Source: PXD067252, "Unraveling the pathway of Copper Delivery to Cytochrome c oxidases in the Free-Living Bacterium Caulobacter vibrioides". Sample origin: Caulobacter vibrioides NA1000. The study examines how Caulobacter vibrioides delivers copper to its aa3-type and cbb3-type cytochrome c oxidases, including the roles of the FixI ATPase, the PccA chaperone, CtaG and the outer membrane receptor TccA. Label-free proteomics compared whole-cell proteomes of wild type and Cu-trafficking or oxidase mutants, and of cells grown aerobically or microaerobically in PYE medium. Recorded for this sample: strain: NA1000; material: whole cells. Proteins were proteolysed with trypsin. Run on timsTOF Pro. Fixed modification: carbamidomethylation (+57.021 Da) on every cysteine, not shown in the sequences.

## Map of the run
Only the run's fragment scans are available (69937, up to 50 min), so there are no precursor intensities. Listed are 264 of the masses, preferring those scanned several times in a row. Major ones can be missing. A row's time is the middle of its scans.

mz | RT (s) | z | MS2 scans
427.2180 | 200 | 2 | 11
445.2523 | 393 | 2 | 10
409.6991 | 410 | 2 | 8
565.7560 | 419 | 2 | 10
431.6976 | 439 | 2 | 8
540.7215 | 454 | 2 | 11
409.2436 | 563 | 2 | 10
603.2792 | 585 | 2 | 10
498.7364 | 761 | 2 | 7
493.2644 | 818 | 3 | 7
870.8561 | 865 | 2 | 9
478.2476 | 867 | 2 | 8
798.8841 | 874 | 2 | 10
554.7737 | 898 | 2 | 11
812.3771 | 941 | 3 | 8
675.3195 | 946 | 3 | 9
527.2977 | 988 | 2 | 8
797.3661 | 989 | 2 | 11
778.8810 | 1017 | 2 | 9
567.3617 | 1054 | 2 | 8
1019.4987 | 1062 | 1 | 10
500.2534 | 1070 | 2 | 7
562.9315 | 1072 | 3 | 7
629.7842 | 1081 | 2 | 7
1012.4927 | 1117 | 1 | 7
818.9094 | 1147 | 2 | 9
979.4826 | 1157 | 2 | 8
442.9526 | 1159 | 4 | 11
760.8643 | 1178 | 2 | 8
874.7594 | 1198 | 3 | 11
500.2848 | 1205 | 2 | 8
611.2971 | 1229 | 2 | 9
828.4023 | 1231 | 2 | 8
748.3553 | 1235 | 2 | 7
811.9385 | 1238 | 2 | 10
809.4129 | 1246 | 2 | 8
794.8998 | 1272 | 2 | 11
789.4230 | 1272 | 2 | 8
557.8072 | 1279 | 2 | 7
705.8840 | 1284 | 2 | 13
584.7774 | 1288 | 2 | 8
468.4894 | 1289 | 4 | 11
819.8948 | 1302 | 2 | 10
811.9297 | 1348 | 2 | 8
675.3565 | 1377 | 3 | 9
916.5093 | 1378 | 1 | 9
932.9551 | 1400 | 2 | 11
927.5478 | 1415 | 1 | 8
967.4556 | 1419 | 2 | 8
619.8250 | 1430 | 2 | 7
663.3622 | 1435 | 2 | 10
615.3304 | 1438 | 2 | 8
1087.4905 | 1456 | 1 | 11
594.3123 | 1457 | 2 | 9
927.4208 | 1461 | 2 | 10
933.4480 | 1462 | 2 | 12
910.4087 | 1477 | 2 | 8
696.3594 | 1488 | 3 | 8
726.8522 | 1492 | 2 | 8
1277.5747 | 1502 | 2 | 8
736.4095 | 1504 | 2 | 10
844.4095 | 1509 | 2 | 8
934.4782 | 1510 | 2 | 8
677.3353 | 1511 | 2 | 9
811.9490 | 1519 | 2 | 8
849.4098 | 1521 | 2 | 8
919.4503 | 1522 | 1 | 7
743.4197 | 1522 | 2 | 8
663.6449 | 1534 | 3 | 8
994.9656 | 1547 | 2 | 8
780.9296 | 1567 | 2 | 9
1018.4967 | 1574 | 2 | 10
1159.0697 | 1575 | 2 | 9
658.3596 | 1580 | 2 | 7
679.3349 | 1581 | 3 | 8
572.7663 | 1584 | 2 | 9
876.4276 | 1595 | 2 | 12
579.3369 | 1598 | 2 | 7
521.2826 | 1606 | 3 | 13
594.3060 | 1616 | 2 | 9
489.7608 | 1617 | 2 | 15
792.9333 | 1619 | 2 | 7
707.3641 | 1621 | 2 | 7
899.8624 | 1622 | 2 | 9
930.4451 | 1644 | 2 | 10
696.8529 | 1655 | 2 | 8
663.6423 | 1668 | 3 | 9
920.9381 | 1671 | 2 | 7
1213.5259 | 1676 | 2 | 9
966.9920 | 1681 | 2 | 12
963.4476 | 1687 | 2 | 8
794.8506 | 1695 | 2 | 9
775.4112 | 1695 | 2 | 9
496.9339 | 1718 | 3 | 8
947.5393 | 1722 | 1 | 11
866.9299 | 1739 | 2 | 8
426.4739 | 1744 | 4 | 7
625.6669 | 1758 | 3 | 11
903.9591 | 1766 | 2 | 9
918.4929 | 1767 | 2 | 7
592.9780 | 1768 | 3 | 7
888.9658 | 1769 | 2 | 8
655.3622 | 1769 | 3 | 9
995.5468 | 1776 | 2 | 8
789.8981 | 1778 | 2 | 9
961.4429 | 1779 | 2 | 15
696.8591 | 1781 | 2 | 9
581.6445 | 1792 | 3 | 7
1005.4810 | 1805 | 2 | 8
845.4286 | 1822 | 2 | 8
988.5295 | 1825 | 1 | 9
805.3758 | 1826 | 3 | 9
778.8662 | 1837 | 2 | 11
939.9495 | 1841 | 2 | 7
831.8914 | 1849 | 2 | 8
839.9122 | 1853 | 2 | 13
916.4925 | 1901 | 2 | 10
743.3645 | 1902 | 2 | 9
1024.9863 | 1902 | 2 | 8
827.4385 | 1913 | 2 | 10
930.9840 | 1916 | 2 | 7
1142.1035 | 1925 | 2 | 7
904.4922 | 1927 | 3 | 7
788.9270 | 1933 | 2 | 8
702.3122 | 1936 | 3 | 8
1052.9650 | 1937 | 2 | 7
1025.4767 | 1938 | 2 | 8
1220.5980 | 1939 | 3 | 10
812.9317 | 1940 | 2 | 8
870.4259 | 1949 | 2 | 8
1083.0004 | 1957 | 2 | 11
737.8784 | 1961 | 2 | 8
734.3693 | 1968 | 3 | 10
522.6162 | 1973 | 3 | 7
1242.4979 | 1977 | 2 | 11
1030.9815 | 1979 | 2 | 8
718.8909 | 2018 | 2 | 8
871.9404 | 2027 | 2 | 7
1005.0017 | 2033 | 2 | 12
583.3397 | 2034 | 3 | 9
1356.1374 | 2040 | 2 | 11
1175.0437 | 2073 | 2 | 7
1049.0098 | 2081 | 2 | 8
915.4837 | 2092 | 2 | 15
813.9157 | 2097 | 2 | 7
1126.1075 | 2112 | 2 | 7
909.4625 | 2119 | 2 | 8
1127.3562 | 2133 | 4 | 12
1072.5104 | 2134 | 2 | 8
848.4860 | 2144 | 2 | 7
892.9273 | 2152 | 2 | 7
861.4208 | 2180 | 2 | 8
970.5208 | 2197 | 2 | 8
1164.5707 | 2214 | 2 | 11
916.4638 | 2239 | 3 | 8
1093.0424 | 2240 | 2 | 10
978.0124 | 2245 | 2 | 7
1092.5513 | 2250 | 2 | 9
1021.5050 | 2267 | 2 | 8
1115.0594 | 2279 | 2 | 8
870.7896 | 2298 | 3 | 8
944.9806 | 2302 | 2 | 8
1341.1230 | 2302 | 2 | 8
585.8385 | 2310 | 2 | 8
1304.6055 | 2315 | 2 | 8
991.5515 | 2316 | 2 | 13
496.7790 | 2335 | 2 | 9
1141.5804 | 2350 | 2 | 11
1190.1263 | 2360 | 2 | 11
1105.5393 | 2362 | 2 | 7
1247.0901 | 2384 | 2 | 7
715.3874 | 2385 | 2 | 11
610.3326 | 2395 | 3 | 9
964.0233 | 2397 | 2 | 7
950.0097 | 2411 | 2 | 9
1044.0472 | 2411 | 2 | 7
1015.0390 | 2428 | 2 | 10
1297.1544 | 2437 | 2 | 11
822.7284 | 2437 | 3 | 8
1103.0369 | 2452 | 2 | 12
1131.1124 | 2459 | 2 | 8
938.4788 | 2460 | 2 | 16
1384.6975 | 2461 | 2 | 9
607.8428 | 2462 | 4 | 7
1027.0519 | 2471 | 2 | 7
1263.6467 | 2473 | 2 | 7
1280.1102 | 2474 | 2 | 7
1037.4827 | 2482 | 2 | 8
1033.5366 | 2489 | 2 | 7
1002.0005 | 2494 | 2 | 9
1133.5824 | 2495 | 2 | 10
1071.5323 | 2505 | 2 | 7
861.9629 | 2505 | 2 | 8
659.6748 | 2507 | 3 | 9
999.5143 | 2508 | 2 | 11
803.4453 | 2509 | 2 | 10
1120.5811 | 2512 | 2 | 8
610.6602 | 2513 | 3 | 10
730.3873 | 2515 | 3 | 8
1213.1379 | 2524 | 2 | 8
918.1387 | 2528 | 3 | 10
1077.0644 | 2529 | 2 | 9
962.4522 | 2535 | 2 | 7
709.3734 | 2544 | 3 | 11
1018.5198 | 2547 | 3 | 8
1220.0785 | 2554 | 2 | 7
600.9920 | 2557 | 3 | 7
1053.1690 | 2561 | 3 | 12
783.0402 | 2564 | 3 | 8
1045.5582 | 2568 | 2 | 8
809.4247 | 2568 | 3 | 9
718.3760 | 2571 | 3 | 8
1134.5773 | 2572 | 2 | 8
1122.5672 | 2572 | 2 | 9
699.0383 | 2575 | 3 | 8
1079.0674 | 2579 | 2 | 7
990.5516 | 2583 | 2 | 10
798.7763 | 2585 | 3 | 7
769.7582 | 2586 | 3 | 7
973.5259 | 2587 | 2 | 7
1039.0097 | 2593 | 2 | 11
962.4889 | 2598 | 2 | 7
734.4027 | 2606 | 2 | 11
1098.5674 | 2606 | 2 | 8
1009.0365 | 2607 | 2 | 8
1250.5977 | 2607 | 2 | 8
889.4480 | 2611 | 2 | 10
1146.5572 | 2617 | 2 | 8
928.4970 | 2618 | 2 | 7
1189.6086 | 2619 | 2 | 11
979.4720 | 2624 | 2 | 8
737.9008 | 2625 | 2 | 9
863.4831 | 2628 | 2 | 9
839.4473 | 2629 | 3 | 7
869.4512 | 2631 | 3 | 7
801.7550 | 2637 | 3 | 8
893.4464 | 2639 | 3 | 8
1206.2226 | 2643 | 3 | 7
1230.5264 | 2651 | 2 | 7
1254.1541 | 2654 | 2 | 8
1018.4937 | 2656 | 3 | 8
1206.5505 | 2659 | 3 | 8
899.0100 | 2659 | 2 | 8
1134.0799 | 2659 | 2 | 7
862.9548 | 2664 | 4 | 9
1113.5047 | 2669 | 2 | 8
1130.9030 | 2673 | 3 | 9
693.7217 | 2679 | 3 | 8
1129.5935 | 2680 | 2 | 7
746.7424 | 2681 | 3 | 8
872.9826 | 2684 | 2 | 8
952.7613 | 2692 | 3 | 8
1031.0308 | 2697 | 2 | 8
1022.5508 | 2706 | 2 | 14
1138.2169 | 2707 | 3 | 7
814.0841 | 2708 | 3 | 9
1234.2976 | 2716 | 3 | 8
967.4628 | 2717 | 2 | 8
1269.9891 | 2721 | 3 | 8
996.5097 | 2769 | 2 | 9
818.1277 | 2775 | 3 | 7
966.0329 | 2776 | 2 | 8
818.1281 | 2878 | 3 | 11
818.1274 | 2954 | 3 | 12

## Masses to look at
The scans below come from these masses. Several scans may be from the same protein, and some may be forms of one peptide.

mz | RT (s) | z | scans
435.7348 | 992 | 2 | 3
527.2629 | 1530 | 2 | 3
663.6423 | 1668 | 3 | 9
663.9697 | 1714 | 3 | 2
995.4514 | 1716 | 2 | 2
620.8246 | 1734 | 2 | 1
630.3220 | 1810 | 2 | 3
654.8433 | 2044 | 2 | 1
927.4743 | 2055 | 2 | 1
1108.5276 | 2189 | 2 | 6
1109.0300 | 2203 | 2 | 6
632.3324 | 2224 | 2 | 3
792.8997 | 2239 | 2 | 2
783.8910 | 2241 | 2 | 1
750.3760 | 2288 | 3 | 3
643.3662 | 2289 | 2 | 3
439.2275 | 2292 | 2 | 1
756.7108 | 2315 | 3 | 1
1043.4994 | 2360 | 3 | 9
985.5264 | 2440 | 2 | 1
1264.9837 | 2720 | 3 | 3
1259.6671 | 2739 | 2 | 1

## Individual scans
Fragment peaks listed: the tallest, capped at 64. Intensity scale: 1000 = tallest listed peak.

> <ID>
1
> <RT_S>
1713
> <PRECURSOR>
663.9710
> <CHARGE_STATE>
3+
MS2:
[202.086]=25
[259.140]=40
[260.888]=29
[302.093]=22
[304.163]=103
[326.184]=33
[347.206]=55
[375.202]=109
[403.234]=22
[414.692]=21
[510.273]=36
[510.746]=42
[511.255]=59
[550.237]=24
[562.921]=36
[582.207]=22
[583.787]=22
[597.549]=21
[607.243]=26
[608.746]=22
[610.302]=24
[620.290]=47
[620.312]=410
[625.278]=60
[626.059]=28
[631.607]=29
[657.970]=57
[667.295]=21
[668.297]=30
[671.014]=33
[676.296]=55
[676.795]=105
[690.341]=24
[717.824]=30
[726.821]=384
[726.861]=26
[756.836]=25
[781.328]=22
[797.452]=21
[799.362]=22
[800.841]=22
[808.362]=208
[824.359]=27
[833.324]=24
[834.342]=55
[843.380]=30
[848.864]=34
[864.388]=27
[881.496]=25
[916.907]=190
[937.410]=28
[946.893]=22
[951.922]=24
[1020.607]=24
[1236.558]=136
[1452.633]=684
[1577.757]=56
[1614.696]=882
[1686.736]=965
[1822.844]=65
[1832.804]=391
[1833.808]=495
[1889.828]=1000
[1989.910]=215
Assignment: VGFAYTDTDREN(deam)YNPAR, 95%
Peak annotations: 304.163 (b3), 326.184 (y3-NH3), 347.206 (a4), 375.202 (b4), 510.746 (y8^2), 562.921 (y14^3), 620.312 (y5), 657.970 (parent-H2O^3), 667.295 (y11-H2O^2), 676.296 (y11^2), 676.795 (b12-H2O^2), 717.824 (y12-H2O^2), 726.821 (y12^2), 808.362 (y13^2), 824.359 (b14^2), 864.388 (y7), 937.410 (y16-NH3^2), 1236.558 (y10), 1452.633 (y12), 1686.736 (y14), 1833.808 (y15)

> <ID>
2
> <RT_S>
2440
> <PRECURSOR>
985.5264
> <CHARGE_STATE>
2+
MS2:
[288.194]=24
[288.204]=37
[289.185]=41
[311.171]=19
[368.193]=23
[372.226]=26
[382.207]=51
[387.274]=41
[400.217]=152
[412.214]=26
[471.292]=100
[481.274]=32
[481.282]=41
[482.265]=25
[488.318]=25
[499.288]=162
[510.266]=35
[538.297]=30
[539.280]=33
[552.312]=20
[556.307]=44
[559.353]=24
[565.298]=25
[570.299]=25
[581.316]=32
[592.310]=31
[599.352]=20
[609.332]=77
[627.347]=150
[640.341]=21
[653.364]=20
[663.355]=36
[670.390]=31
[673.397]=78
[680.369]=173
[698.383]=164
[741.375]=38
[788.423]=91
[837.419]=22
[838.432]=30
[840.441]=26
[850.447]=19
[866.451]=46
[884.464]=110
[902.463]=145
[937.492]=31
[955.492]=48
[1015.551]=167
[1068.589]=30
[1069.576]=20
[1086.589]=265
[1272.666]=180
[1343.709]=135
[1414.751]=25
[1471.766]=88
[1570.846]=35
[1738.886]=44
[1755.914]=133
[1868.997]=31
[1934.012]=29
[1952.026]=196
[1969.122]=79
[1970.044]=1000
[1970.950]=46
Assignment: TLGQVGAAWALNDNATVLR, 99%
Peak annotations: 288.204 (y2), 372.226 (a4), 382.207 (b4-H2O), 387.274 (y3), 400.217 (b4), 471.292 (y4-NH3), 481.274 (b5-H2O), 482.265 (b5-NH3), 488.318 (y4), 499.288 (b5), 538.297 (b6-H2O), 539.280 (b6-NH3), 556.307 (b6), 559.353 (y5), 599.352 (a7), 609.332 (b7-H2O), 627.347 (b7), 663.355 (y12-H2O^2), 670.390 (a8), 673.397 (y6), 680.369 (b8-H2O), 698.383 (b8), 788.423 (y7), 866.451 (b9-H2O), 884.464 (b9), 902.463 (y8), 937.492 (b10-H2O), 955.492 (b10), 1015.551 (y9), 1068.589 (b11), 1069.576 (y10-NH3), 1086.589 (y10), 1272.666 (y11), 1343.709 (y12), 1414.751 (y13), 1471.766 (y14), 1570.846 (y15), 1738.886 (y17-NH3), 1755.914 (y17), 1868.997 (y18), 1970.044 (parent)

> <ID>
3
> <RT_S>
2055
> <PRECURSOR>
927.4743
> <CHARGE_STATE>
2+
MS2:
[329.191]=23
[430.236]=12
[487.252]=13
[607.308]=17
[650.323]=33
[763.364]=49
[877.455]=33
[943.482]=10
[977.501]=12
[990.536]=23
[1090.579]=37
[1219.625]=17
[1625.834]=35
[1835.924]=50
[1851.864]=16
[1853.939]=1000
Assignment: LDKDYQTILNYGTPGR, 99%
Peak annotations: 329.191 (y3), 430.236 (y4), 487.252 (y9-NH3^2), 650.323 (y6), 763.364 (b6), 877.455 (y8), 977.501 (b8), 990.536 (y9), 1090.579 (b9), 1219.625 (y11), 1625.834 (y14), 1853.939 (parent)

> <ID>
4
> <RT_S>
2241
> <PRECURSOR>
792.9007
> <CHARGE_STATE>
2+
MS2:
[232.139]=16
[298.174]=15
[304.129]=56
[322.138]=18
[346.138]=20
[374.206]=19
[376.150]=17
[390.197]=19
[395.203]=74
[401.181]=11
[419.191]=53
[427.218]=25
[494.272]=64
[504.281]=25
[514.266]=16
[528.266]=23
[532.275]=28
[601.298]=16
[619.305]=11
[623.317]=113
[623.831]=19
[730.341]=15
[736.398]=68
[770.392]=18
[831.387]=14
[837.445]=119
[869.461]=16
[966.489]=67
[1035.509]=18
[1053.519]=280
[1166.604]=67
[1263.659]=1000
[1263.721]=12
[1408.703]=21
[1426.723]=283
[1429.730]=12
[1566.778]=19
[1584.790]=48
Assignment: ASYPISETLEVYGR, 99%
Peak annotations: 232.139 (y2), 298.174 (int(PIS)), 304.129 (b3-H2O), 322.138 (b3), 374.206 (int(YPI)), 395.203 (y3), 401.181 (b4-H2O), 419.191 (b4), 427.218 (int(PISE)), 494.272 (y4), 504.281 (a5), 514.266 (b5-H2O), 528.266 (int(PISET)), 532.275 (b5), 601.298 (b6-H2O), 619.305 (b6), 623.317 (y5), 730.341 (b7-H2O), 736.398 (y6), 831.387 (b8-H2O), 837.445 (y7), 966.489 (y8), 1035.509 (y9-H2O), 1053.519 (y9), 1166.604 (y10), 1263.659 (y11), 1408.703 (y12-H2O), 1426.723 (y12), 1584.790 (parent)

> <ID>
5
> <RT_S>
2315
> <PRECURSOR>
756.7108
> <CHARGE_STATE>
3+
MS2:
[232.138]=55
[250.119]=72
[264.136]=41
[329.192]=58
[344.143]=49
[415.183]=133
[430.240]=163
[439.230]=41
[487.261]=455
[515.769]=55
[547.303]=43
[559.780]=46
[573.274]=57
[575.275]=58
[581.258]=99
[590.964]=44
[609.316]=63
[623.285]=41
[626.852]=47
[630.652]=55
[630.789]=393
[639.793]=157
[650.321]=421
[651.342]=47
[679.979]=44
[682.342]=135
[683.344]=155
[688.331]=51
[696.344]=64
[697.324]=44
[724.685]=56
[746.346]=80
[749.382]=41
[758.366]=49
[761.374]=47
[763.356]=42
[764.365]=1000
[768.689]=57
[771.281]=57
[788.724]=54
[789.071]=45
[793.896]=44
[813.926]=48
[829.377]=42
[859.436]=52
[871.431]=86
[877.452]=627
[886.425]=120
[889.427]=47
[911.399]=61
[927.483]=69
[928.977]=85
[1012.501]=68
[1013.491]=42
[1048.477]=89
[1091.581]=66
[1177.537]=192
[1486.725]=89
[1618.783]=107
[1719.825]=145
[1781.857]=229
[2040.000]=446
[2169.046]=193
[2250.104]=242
Compared with scan 3, the neutral mass is about 414.18 Da heavier. Shared peaks include scan 3's y3, y4, y6 and y8. Shifted by that mass: that scan's b6 to 1177.537 (b10 here), y14 to 2040.000 (y18 here).
Assignment: VEN(deam)ALDKDYQTILNYGTPGR, 95%
Peak annotations: 232.138 (y2), 329.192 (y3), 344.143 (b3), 415.183 (b4), 430.240 (y4), 439.230 (y8^2), 487.261 (y5), 630.789 (b11-H2O^2), 639.793 (b11^2), 650.321 (y6), 683.344 (y12-NH3^2), 696.344 (b12^2), 746.346 (y7-H2O), 749.382 (y13^2), 764.365 (y7), 859.436 (y8-H2O), 877.452 (y8), 886.425 (b8), 927.483 (y16^2), 1091.581 (y10), 1177.537 (b10), 1486.725 (b13-H2O), 1618.783 (b14), 1781.857 (b15), 2040.000 (y18), 2169.046 (y19)

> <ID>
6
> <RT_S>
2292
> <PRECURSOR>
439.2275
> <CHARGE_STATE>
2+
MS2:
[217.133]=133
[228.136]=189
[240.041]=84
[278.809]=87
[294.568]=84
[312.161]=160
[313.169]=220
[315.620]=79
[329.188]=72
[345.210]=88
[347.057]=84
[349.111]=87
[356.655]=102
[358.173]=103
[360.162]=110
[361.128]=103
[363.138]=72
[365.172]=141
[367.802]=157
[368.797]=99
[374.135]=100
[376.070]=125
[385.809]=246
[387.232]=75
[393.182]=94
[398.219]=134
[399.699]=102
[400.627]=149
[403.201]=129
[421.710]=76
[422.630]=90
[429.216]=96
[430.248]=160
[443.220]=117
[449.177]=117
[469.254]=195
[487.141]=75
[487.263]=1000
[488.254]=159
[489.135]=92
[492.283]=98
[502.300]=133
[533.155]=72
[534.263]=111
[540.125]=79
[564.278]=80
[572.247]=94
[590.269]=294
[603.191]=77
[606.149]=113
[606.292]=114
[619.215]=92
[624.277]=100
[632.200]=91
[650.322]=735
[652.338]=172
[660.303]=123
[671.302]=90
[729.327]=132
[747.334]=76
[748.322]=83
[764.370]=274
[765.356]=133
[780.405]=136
Compared with scan 3, this peptide measures about 976.49 Da lighter. Recurring here: scan 3's y3, y4 and y6.
Assignment: LNYGTPGR, 99%
Peak annotations: 228.136 (b2), 312.161 (y3-NH3), 329.188 (y3), 430.248 (y4), 469.254 (y5-H2O), 487.263 (y5), 650.322 (y6), 747.334 (y7-NH3), 764.370 (y7)

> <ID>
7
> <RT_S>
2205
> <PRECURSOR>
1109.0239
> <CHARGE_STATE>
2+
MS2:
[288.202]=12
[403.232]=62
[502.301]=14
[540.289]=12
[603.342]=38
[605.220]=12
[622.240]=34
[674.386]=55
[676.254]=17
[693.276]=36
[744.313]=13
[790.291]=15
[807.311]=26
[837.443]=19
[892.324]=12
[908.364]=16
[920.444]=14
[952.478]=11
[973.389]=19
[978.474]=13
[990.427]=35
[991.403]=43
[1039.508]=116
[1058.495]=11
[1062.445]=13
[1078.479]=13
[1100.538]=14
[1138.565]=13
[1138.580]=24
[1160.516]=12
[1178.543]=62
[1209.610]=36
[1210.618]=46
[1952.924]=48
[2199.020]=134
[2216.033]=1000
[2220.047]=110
Assignment: TYNNEAN(deam)TVAVSDYATVDLR, 75%; else TYNN(deam)EANTVAVSDYATVDLR, 5%; else TYN(deam)NEANTVAVSDYATVDLR, 5%
Same sequence; the site is what is uncertain.
Peak annotations under the best match: 288.202 (y2), 403.232 (y3), 502.301 (y4), 603.342 (y5), 605.220 (b5-NH3), 622.240 (b5), 674.386 (y6), 676.254 (b6-NH3), 693.276 (b6), 790.291 (b7-H2O), 837.443 (y7), 892.324 (b8-NH3), 952.478 (y8), 990.427 (b9-H2O), 991.403 (b9-NH3), 1039.508 (y9), 1058.495 (y19^2), 1062.445 (b10-NH3), 1138.580 (y10), 1160.516 (b11-H2O), 1178.543 (b11), 1209.610 (y11), 1210.618 (y11 M+1), 1952.924 (y18)

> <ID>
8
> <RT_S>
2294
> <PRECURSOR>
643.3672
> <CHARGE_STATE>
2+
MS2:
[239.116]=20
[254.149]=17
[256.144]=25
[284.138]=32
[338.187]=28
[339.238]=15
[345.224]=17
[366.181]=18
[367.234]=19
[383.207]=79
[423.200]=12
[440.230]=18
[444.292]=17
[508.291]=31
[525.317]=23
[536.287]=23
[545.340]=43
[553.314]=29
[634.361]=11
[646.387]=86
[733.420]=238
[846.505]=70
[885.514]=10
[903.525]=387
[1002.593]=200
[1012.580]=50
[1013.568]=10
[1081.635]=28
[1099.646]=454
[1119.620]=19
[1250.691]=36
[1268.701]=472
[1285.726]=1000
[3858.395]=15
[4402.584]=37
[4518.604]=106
Assignment: WPVGLSTTVAVR, 99%
Peak annotations: 254.149 (int(PVG)), 256.144 (a2), 284.138 (b2), 345.224 (y3), 367.234 (int(PVGL)), 383.207 (b3), 440.230 (b4), 444.292 (y4), 525.317 (a5), 545.340 (y5), 553.314 (b5), 634.361 (parent-H2O^2), 646.387 (y6), 733.420 (y7), 846.505 (y8), 885.514 (y9-H2O), 903.525 (y9), 1002.593 (y10), 1081.635 (y11-H2O), 1099.646 (y11), 1285.726 (parent)

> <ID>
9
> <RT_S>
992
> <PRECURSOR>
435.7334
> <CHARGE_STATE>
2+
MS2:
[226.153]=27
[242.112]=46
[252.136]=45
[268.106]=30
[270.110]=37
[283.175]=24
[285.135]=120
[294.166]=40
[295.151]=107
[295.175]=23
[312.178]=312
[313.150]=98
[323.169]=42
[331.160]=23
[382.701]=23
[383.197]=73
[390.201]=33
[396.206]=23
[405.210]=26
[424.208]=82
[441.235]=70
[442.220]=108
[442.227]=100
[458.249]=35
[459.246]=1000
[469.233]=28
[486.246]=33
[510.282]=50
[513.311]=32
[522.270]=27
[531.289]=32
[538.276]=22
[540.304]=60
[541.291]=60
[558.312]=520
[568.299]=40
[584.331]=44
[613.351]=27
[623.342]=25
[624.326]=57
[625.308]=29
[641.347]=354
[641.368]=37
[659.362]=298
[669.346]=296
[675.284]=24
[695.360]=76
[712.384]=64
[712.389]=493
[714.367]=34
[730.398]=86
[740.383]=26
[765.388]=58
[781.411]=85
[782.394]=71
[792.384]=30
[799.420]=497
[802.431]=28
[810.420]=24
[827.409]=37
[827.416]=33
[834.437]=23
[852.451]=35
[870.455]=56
Assignment: not identified

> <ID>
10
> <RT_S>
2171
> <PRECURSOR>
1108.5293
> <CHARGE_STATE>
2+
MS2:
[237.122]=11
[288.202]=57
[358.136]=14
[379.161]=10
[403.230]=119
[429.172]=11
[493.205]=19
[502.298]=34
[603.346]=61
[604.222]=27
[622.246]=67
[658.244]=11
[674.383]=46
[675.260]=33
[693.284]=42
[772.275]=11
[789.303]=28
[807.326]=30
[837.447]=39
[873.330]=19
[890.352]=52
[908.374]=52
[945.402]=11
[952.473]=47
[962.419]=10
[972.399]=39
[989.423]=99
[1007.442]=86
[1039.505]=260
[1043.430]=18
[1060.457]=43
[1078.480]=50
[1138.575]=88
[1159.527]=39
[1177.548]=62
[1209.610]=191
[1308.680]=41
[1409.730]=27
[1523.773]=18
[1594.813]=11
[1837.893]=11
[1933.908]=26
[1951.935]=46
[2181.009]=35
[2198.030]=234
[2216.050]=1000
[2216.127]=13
Assignment: TYNNEANTVAVSDYATVDLR, 99%
Peak annotations: 237.122 (a2), 288.202 (y2), 358.136 (int(NNE)), 379.161 (b3), 403.230 (y3), 429.172 (int(NNEA)), 493.205 (b4), 502.298 (y4), 603.346 (y5), 622.246 (b5), 674.383 (y6), 693.284 (b6), 807.326 (b7), 837.447 (y7), 908.374 (b8), 952.473 (y8), 1007.442 (b9), 1039.505 (y9), 1078.480 (b10), 1138.575 (y10), 1177.548 (b11), 1209.610 (y11), 1308.680 (y12), 1409.730 (y13), 1523.773 (y14), 1594.813 (y15), 1837.893 (y17), 1951.935 (y18), 2216.050 (parent)

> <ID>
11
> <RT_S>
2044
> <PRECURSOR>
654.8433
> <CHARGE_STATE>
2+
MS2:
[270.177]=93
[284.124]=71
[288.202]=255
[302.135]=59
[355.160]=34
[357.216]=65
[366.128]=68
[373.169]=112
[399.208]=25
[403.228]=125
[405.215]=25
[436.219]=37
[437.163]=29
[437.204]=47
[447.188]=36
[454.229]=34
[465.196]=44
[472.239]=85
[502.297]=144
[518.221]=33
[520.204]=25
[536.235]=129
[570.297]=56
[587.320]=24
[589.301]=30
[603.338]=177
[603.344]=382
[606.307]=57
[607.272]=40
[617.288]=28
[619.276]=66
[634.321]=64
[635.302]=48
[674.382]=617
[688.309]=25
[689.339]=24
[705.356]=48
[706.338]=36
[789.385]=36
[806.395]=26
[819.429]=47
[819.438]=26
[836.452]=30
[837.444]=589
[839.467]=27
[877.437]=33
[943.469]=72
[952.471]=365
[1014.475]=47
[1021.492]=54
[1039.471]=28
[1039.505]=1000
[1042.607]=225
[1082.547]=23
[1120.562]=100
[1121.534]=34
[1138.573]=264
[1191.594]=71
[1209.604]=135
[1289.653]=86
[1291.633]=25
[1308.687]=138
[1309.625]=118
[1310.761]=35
Against scan 10, the neutral mass is about 907.37 Da lighter. The peaks in common include scan 10's y4, y5, y6, y7, y8, y9, y10 and y11. Shifted by that mass: scan 10's b11 to 270.177 (b3 here).
Assignment: VAVSDYATVDLR, 99%
Peak annotations: 270.177 (b3), 284.124 (int(VSD-H2O)), 288.202 (y2), 302.135 (int(VSD)), 357.216 (b4), 366.128 (int(SDY)), 373.169 (int(AVSD)), 403.228 (y3), 437.163 (int(SDYA)), 454.229 (b5-H2O), 465.196 (int(VSDY)), 472.239 (b5), 502.297 (y4), 603.344 (y5), 617.288 (b6-H2O), 635.302 (b6), 674.382 (y6), 706.338 (b7), 819.438 (y7-H2O), 837.444 (y7), 952.471 (y8), 1021.492 (b10), 1039.505 (y9), 1120.562 (y10-H2O), 1121.534 (y10-NH3), 1138.573 (y10), 1191.594 (y11-H2O), 1209.604 (y11)

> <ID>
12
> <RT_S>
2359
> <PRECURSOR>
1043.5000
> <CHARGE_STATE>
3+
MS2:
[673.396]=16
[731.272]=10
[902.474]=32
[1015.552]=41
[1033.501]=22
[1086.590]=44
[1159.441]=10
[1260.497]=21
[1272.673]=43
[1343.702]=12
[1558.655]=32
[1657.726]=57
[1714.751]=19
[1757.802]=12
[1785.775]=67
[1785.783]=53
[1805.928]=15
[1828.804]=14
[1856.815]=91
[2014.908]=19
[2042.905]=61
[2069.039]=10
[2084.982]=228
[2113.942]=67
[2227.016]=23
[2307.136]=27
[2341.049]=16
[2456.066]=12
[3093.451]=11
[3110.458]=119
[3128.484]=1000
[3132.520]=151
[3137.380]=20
Against scan 2, the neutral mass is about 1158.44 Da heavier. Shared peaks include scan 2's y6, y8, y9, y10, y11 and y12. Shifted by that mass: that scan's b4 to 1558.655 (b14 here), b5 to 1657.726 (b15 here), b6 to 1714.751 (b16 here), b7 to 1785.783 (b17 here), b8 to 1856.815 (b18 here).
Assignment: YEDHDAYGAHTLGQVGAAWALNDNATVLR, 90%
Peak annotations: 673.396 (y6), 731.272 (b6), 902.474 (y8), 1015.552 (y9), 1086.590 (y10), 1159.441 (b10), 1260.497 (b11), 1272.673 (y11), 1343.702 (y12), 1558.655 (b14), 1657.726 (b15), 1714.751 (b16), 1785.783 (b17), 1856.815 (b18), 2014.908 (a19), 2042.905 (b19), 2113.942 (b20), 2227.016 (b21), 2341.049 (b22), 2456.066 (b23), 3128.484 (parent)

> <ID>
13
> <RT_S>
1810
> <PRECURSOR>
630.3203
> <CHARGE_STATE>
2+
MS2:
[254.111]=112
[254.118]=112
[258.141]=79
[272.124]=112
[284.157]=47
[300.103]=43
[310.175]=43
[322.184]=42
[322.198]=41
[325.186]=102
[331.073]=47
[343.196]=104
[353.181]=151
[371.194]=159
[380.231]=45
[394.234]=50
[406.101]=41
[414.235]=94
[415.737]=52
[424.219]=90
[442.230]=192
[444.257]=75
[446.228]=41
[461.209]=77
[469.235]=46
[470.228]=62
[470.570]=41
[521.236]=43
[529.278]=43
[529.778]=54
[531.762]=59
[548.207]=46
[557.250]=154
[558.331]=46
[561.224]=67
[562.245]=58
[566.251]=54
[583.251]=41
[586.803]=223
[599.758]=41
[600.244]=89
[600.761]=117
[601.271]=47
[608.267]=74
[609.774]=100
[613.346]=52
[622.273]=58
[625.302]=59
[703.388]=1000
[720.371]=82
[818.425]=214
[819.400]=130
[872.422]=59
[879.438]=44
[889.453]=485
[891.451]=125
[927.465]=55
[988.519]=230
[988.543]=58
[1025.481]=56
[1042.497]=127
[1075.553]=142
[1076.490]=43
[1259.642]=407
Assignment: SPSVAN(deam)PNVAFR, 99%
Peak annotations: 254.111 (b3-H2O), 272.124 (b3), 322.184 (y2), 343.196 (a4), 353.181 (b4-H2O), 371.194 (b4), 414.235 (a5), 424.219 (b5-H2O), 442.230 (b5), 529.278 (y10-H2O^2), 529.778 (y10-H2O^2 M+1), 557.250 (b6), 586.803 (y11^2), 703.388 (y6), 818.425 (y7), 872.422 (y8-NH3), 889.453 (y8), 988.519 (y9), 1075.553 (y10), 1259.642 (parent)

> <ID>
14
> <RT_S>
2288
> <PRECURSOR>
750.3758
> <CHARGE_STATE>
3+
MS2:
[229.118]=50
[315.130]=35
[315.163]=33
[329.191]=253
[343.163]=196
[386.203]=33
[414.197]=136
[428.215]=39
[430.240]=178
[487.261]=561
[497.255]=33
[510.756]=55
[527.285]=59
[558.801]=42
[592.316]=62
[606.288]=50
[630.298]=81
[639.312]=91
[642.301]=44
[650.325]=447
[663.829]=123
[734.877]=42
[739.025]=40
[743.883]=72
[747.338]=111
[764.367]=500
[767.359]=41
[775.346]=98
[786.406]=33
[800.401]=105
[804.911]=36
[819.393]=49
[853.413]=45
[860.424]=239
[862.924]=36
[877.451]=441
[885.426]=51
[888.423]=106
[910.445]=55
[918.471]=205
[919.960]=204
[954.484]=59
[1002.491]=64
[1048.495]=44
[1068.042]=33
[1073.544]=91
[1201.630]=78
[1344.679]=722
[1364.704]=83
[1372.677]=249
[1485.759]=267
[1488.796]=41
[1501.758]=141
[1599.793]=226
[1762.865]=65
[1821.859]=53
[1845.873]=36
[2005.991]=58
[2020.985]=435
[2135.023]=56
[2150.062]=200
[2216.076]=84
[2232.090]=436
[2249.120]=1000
Relative to scan 5, this peptide measures about 19.00 Da lighter. Shared peaks include scan 5's y3, y4, y5, y6, y7 and y8. Moved by the same mass, divided by the ion's charge: that scan's b11^2 to 630.298, b14 to 1599.793, b15 to 1762.865, y18 to 2020.985, y19 to 2150.062.
Assignment: VENALDKDYQT(-h2o)ILNYGTPGR, 85%; else something unlisted, 15%
Peak annotations: 229.118 (b2), 315.130 (int(ENA)), 315.163 (a3), 329.191 (y3), 343.163 (b3), 386.203 (a4), 414.197 (b4), 428.215 (int(ENAL)), 430.240 (y4), 487.261 (y5), 527.285 (b5), 592.316 (y11-H2O^2), 630.298 (b11^2), 642.301 (b6), 650.325 (y6), 734.877 (b13-NH3^2), 747.338 (y7-NH3), 764.367 (y7), 800.401 (b14^2), 853.413 (y15-NH3^2), 860.424 (y8-NH3), 877.451 (y8), 885.426 (b8), 910.445 (b16^2), 918.471 (y16^2), 1002.491 (y18-NH3^2), 1048.495 (b9), 1201.630 (y11), 1344.679 (a12), 1364.704 (y12), 1372.677 (b12), 1485.759 (b13), 1599.793 (b14), 1762.865 (b15), 2020.985 (y18), 2150.062 (y19), 2249.120 (parent)

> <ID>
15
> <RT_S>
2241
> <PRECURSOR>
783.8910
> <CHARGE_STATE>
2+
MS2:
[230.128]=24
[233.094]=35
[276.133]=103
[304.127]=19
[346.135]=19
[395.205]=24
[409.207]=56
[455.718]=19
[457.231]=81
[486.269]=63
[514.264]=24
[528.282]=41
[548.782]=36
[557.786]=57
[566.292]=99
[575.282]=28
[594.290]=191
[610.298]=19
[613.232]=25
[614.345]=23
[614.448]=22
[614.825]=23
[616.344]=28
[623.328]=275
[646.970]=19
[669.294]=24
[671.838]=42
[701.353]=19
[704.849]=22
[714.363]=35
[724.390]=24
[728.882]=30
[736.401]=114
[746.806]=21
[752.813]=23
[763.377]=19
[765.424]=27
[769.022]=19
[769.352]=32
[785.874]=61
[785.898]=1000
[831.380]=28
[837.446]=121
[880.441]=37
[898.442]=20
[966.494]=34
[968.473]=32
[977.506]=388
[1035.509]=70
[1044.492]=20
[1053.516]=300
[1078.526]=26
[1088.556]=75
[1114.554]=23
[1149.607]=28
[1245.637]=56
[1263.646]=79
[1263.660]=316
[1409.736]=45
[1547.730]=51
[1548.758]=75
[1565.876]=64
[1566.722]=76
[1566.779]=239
Assignment: AS(-h2o)YPISETLEVYGR, 15%; else ASYPIS(-h2o)ETLEVYGR, 10%; else something unlisted, 75%
Same sequence; the site is what is uncertain.
Peak annotations under the best match: 276.133 (a3), 304.127 (b3), 395.205 (y3), 486.269 (a5), 514.264 (b5), 575.282 (y10-NH3^2), 623.328 (y11-H2O^2), 704.849 (y12-H2O^2), 736.401 (y6), 831.380 (b8), 837.446 (y7), 966.494 (y8), 1035.509 (y9-H2O), 1053.516 (y9), 1245.637 (y11-H2O), 1263.660 (y11), 1566.779 (parent)

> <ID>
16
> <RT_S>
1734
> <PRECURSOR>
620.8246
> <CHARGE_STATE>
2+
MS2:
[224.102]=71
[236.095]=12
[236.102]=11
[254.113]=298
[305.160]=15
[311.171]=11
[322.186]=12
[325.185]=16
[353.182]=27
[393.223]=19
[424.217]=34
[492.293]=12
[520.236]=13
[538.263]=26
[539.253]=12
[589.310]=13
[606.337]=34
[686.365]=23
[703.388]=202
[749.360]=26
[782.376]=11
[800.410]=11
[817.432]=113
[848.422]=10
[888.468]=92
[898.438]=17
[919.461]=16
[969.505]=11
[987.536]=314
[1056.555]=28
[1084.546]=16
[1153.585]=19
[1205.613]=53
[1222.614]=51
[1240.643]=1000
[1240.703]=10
Against scan 13, this peptide measures about 18.99 Da lighter. Recurring here: scan 13's y2 and y6. Shifted by that mass: that scan's b6 to 538.263, y10 to 1056.555.
Assignment: SPS(-h2o)VANPNVAFR, 65%; else S(-h2o)PSVANPNVAFR, 20%
Same sequence; the site is what is uncertain.
Peak annotations under the best match: 236.102 (b3-H2O), 254.113 (b3), 305.160 (y2-NH3), 311.171 (int(PNV)), 322.186 (y2), 325.185 (a4), 353.182 (b4), 393.223 (y3), 424.217 (b5), 492.293 (y4), 538.263 (b6), 589.310 (y5-NH3), 606.337 (y5), 686.365 (y6-NH3), 703.388 (y6), 749.360 (b8), 800.410 (y7-NH3), 817.432 (y7), 848.422 (b9), 888.468 (y8), 919.461 (b10), 987.536 (y9), 1056.555 (y10), 1240.643 (parent)

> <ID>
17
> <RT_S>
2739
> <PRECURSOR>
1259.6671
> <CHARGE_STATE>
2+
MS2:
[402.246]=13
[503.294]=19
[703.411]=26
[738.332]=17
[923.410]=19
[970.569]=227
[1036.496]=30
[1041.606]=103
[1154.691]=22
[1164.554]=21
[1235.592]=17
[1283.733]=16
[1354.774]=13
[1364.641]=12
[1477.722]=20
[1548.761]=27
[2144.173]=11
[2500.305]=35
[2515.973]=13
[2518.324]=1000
Assignment: TSADSLYGQLQAEIAPGLTVTGGLR, 99%
Peak annotations: 402.246 (y4), 503.294 (y5), 703.411 (y7), 738.332 (b7), 923.410 (b9), 970.569 (y10), 1036.496 (b10), 1041.606 (y11), 1154.691 (y12), 1164.554 (b11), 1235.592 (b12), 1283.733 (y13), 1354.774 (y14), 1364.641 (b13), 1477.722 (b14), 1548.761 (b15), 2144.173 (y21), 2518.324 (parent)

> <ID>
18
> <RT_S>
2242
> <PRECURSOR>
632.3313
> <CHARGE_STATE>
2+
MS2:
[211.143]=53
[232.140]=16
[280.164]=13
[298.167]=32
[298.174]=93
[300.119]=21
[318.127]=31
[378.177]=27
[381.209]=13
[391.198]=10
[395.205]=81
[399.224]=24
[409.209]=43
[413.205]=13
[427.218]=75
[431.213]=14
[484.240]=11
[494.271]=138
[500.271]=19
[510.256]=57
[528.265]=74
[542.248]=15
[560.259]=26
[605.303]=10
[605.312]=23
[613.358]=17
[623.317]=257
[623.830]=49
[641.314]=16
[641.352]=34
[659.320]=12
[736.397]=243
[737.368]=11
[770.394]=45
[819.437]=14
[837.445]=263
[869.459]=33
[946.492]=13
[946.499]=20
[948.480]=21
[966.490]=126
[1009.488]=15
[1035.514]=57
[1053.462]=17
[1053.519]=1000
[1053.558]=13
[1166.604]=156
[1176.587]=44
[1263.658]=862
Compared with scan 4, the neutral mass is about 321.14 Da lighter. The peaks in common include that scan's y3, y4, y5, y6, y7, y8, y9 and y10. Moved by the same mass: scan 4's b5 to 211.143 (b2 here), b6 to 298.174 (b3 here).
Assignment: PISETLEVYGR, 99%
Peak annotations: 211.143 (b2), 232.140 (y2), 280.164 (b3-H2O), 298.174 (b3), 300.119 (int(SET-H2O)), 318.127 (int(SET)), 378.177 (y3-NH3), 395.205 (y3), 399.224 (a4), 409.209 (b4-H2O), 427.218 (b4), 431.213 (int(ISET)), 494.271 (y4), 500.271 (a5), 510.256 (b5-H2O), 528.265 (b5), 605.303 (y5-H2O), 613.358 (a6), 623.317 (y5), 641.352 (b6), 736.397 (y6), 770.394 (b7), 819.437 (y7-H2O), 837.445 (y7), 869.459 (b8), 948.480 (y8-H2O), 966.490 (y8), 1035.514 (y9-H2O), 1053.519 (y9), 1166.604 (y10), 1263.658 (parent)

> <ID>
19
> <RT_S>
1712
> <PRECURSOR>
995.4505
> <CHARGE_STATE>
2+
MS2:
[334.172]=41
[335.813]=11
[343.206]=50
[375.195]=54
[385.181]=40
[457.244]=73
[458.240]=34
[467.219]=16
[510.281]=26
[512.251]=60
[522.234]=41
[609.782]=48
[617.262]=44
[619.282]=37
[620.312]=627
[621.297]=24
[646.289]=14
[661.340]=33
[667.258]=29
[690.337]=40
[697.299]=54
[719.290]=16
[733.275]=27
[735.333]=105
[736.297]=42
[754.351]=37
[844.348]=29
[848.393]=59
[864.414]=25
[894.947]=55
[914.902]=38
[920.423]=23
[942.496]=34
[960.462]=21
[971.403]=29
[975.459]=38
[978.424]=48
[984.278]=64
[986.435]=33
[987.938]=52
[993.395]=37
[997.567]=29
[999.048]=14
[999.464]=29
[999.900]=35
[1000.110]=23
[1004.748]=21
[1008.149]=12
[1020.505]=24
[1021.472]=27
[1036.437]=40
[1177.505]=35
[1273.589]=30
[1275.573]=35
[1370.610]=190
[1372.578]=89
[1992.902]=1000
Assignment: VGFAYTDTDREN(deam)YNPAR, 50%; else something unlisted, 50%
Peak annotations: 343.206 (y3), 375.195 (b4), 457.244 (y4), 609.782 (y10-H2O^2), 619.282 (b11-H2O^2), 620.312 (y5), 621.297 (b6-H2O), 735.333 (y6), 754.351 (b7), 986.435 (parent-H2O^2), 1020.505 (y8), 1370.610 (b12)

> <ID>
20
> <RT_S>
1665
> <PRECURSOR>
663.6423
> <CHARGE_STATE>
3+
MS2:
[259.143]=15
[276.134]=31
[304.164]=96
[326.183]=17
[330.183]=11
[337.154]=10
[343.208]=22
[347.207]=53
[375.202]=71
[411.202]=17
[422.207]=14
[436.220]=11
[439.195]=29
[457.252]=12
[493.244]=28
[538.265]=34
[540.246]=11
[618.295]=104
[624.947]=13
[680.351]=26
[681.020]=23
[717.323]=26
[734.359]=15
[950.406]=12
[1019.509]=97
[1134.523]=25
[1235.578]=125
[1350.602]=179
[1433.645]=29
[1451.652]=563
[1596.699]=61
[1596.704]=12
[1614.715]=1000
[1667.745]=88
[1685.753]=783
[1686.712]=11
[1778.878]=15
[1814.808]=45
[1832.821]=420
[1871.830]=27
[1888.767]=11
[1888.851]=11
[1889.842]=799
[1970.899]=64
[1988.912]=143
Against scan 1, the neutral mass is about 0.99 Da lighter. Shared peaks include scan 1's b3 and b4. Moved by the same mass: that scan's y10 to 1235.578, y12 to 1451.652, y14 to 1685.753, y15 to 1832.821.
Assignment: VGFAYTDTDRENYNPAR, 99%
Peak annotations: 276.134 (int(GFA)), 304.164 (b3), 326.183 (y3-NH3), 343.208 (y3), 347.207 (a4), 375.202 (b4), 439.195 (int(GFAY)), 457.252 (y4), 538.265 (b5), 618.295 (y10^2), 734.359 (y6), 1019.509 (y8), 1134.523 (y9), 1235.578 (y10), 1350.602 (y11), 1433.645 (y12-H2O), 1451.652 (y12), 1596.704 (y13-H2O), 1614.715 (y13), 1667.745 (y14-H2O), 1685.753 (y14), 1814.808 (b16), 1832.821 (y15), 1871.830 (y16-H2O), 1889.842 (y16), 1988.912 (parent)

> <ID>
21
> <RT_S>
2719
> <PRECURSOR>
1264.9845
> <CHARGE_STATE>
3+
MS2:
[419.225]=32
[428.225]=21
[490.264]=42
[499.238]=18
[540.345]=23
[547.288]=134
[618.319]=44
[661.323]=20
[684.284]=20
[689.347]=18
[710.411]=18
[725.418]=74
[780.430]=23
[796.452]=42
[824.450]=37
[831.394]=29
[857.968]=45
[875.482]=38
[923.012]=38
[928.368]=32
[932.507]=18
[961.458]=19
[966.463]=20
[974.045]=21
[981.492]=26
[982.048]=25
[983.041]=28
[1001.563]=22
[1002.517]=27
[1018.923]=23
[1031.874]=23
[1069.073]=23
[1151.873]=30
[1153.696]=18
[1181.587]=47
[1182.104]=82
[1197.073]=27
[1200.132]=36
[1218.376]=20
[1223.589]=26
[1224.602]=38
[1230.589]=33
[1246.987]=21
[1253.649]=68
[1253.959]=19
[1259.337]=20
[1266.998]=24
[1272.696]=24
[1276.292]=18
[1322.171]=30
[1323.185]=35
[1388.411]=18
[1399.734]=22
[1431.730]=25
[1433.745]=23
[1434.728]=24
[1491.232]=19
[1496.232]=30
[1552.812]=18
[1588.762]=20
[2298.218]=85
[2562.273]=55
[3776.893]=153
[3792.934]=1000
Assignment: AQGLELIAEARPVEGLTITGNYTYTEAELAAGANTGK, 90%
Peak annotations: 419.225 (y4), 428.225 (int(AEAR)), 490.264 (y5), 547.288 (y6), 618.319 (y7), 689.347 (y8), 725.418 (b7), 796.452 (b8), 824.450 (b16^2), 923.012 (b18-NH3^2), 966.463 (y19^2), 982.048 (b19^2), 1001.563 (b20-H2O^2), 1002.517 (y11), 1323.185 (b25-NH3^2), 1431.730 (b27^2), 1434.728 (y28^2), 1496.232 (b28^2), 1552.812 (b29^2), 3792.934 (parent)

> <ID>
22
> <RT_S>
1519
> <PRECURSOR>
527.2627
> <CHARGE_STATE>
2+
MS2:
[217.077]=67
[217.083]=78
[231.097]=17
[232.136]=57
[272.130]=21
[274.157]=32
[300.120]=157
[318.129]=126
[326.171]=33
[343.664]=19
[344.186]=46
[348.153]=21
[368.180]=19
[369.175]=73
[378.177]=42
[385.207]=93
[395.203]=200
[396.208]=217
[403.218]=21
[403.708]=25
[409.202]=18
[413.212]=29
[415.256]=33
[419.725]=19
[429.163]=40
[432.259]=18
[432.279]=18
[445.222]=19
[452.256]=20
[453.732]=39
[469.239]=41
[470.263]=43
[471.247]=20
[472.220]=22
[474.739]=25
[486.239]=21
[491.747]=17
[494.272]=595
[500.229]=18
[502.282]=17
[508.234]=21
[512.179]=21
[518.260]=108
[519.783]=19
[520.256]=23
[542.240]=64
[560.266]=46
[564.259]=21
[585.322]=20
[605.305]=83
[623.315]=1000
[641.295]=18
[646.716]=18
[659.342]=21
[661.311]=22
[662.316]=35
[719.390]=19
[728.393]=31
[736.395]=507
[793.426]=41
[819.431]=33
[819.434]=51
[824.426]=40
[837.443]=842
Relative to scan 18, this peptide measures about 210.14 Da lighter. The peaks in common include scan 18's y2, y3, y4, y5, y6 and y7. Moved by the same mass: that scan's b4 to 217.083 (b2 here), b5 to 318.129 (b3 here).
Assignment: SETLEVYGR, 99%
Peak annotations: 217.083 (b2), 231.097 (int(ET)), 232.136 (y2), 300.120 (b3-H2O), 318.129 (b3), 378.177 (y3-NH3), 395.203 (y3), 474.739 (y8-H2O^2), 494.272 (y4), 518.260 (parent-H2O^2), 542.240 (b5-H2O), 605.305 (y5-H2O), 623.315 (y5), 736.395 (y6), 819.434 (y7-H2O), 837.443 (y7)

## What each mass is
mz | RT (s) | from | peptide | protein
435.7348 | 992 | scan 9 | unassigned | -
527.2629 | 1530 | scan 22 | SETLEVYGR | Vitamin B12 receptor (A0A0H3C7I0)
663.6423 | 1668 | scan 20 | VGFAYTDTDRENYNPAR | Vitamin B12 receptor (A0A0H3C7I0)
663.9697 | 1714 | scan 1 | VGFAYTDTDREN(deam)YNPAR | Vitamin B12 receptor (A0A0H3C7I0)
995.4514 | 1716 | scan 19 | VGFAYTDTDREN(deam)YNPAR (uncertain) | Vitamin B12 receptor (A0A0H3C7I0), if the peptide is right
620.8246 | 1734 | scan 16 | SPS(-h2o)VANPNVAFR (site uncertain) | Vitamin B12 receptor (A0A0H3C7I0)
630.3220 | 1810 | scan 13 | SPSVAN(deam)PNVAFR | Vitamin B12 receptor (A0A0H3C7I0)
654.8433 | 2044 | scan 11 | VAVSDYATVDLR | Vitamin B12 receptor (A0A0H3C7I0)
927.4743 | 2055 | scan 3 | LDKDYQTILNYGTPGR | Vitamin B12 receptor (A0A0H3C7I0)
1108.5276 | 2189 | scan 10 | TYNNEANTVAVSDYATVDLR | Vitamin B12 receptor (A0A0H3C7I0)
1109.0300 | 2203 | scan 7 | TYNNEAN(deam)TVAVSDYATVDLR (site uncertain) | Vitamin B12 receptor (A0A0H3C7I0)
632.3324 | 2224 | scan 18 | PISETLEVYGR | Vitamin B12 receptor (A0A0H3C7I0)
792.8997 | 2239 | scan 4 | ASYPISETLEVYGR | Vitamin B12 receptor (A0A0H3C7I0)
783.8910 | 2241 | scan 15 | AS(-h2o)YPISETLEVYGR (only a guess) | Vitamin B12 receptor (A0A0H3C7I0), if the peptide is right
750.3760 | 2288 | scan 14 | VENALDKDYQT(-h2o)ILNYGTPGR | Vitamin B12 receptor (A0A0H3C7I0)
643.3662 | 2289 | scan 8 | WPVGLSTTVAVR | Vitamin B12 receptor (A0A0H3C7I0)
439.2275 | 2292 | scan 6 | LNYGTPGR | Vitamin B12 receptor (A0A0H3C7I0)
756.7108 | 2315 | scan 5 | VEN(deam)ALDKDYQTILNYGTPGR | Vitamin B12 receptor (A0A0H3C7I0)
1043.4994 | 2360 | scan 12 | YEDHDAYGAHTLGQVGAAWALNDNATVLR | Vitamin B12 receptor (A0A0H3C7I0)
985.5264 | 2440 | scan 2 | TLGQVGAAWALNDNATVLR | Vitamin B12 receptor (A0A0H3C7I0)
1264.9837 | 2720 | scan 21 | AQGLELIAEARPVEGLTITGNYTYTEAELAAGANTGK | Vitamin B12 receptor (A0A0H3C7I0)
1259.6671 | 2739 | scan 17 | TSADSLYGQLQAEIAPGLTVTGGLR | Vitamin B12 receptor (A0A0H3C7I0)

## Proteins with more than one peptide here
- Scans 1, 2, 3, 4, 5, 6, 7, 8, 10, 11, 12, 13, 14, 16, 17, 18, 20, 21 and 22: 15 peptides of Vitamin B12 receptor (CCNA_01826, A0A0H3C7I0). These scans cover residues 295-311, 356-367, 371-424, 517-553, 571-582 and 587-640 of its 650 residues. Scans 15 and 19 may belong here too.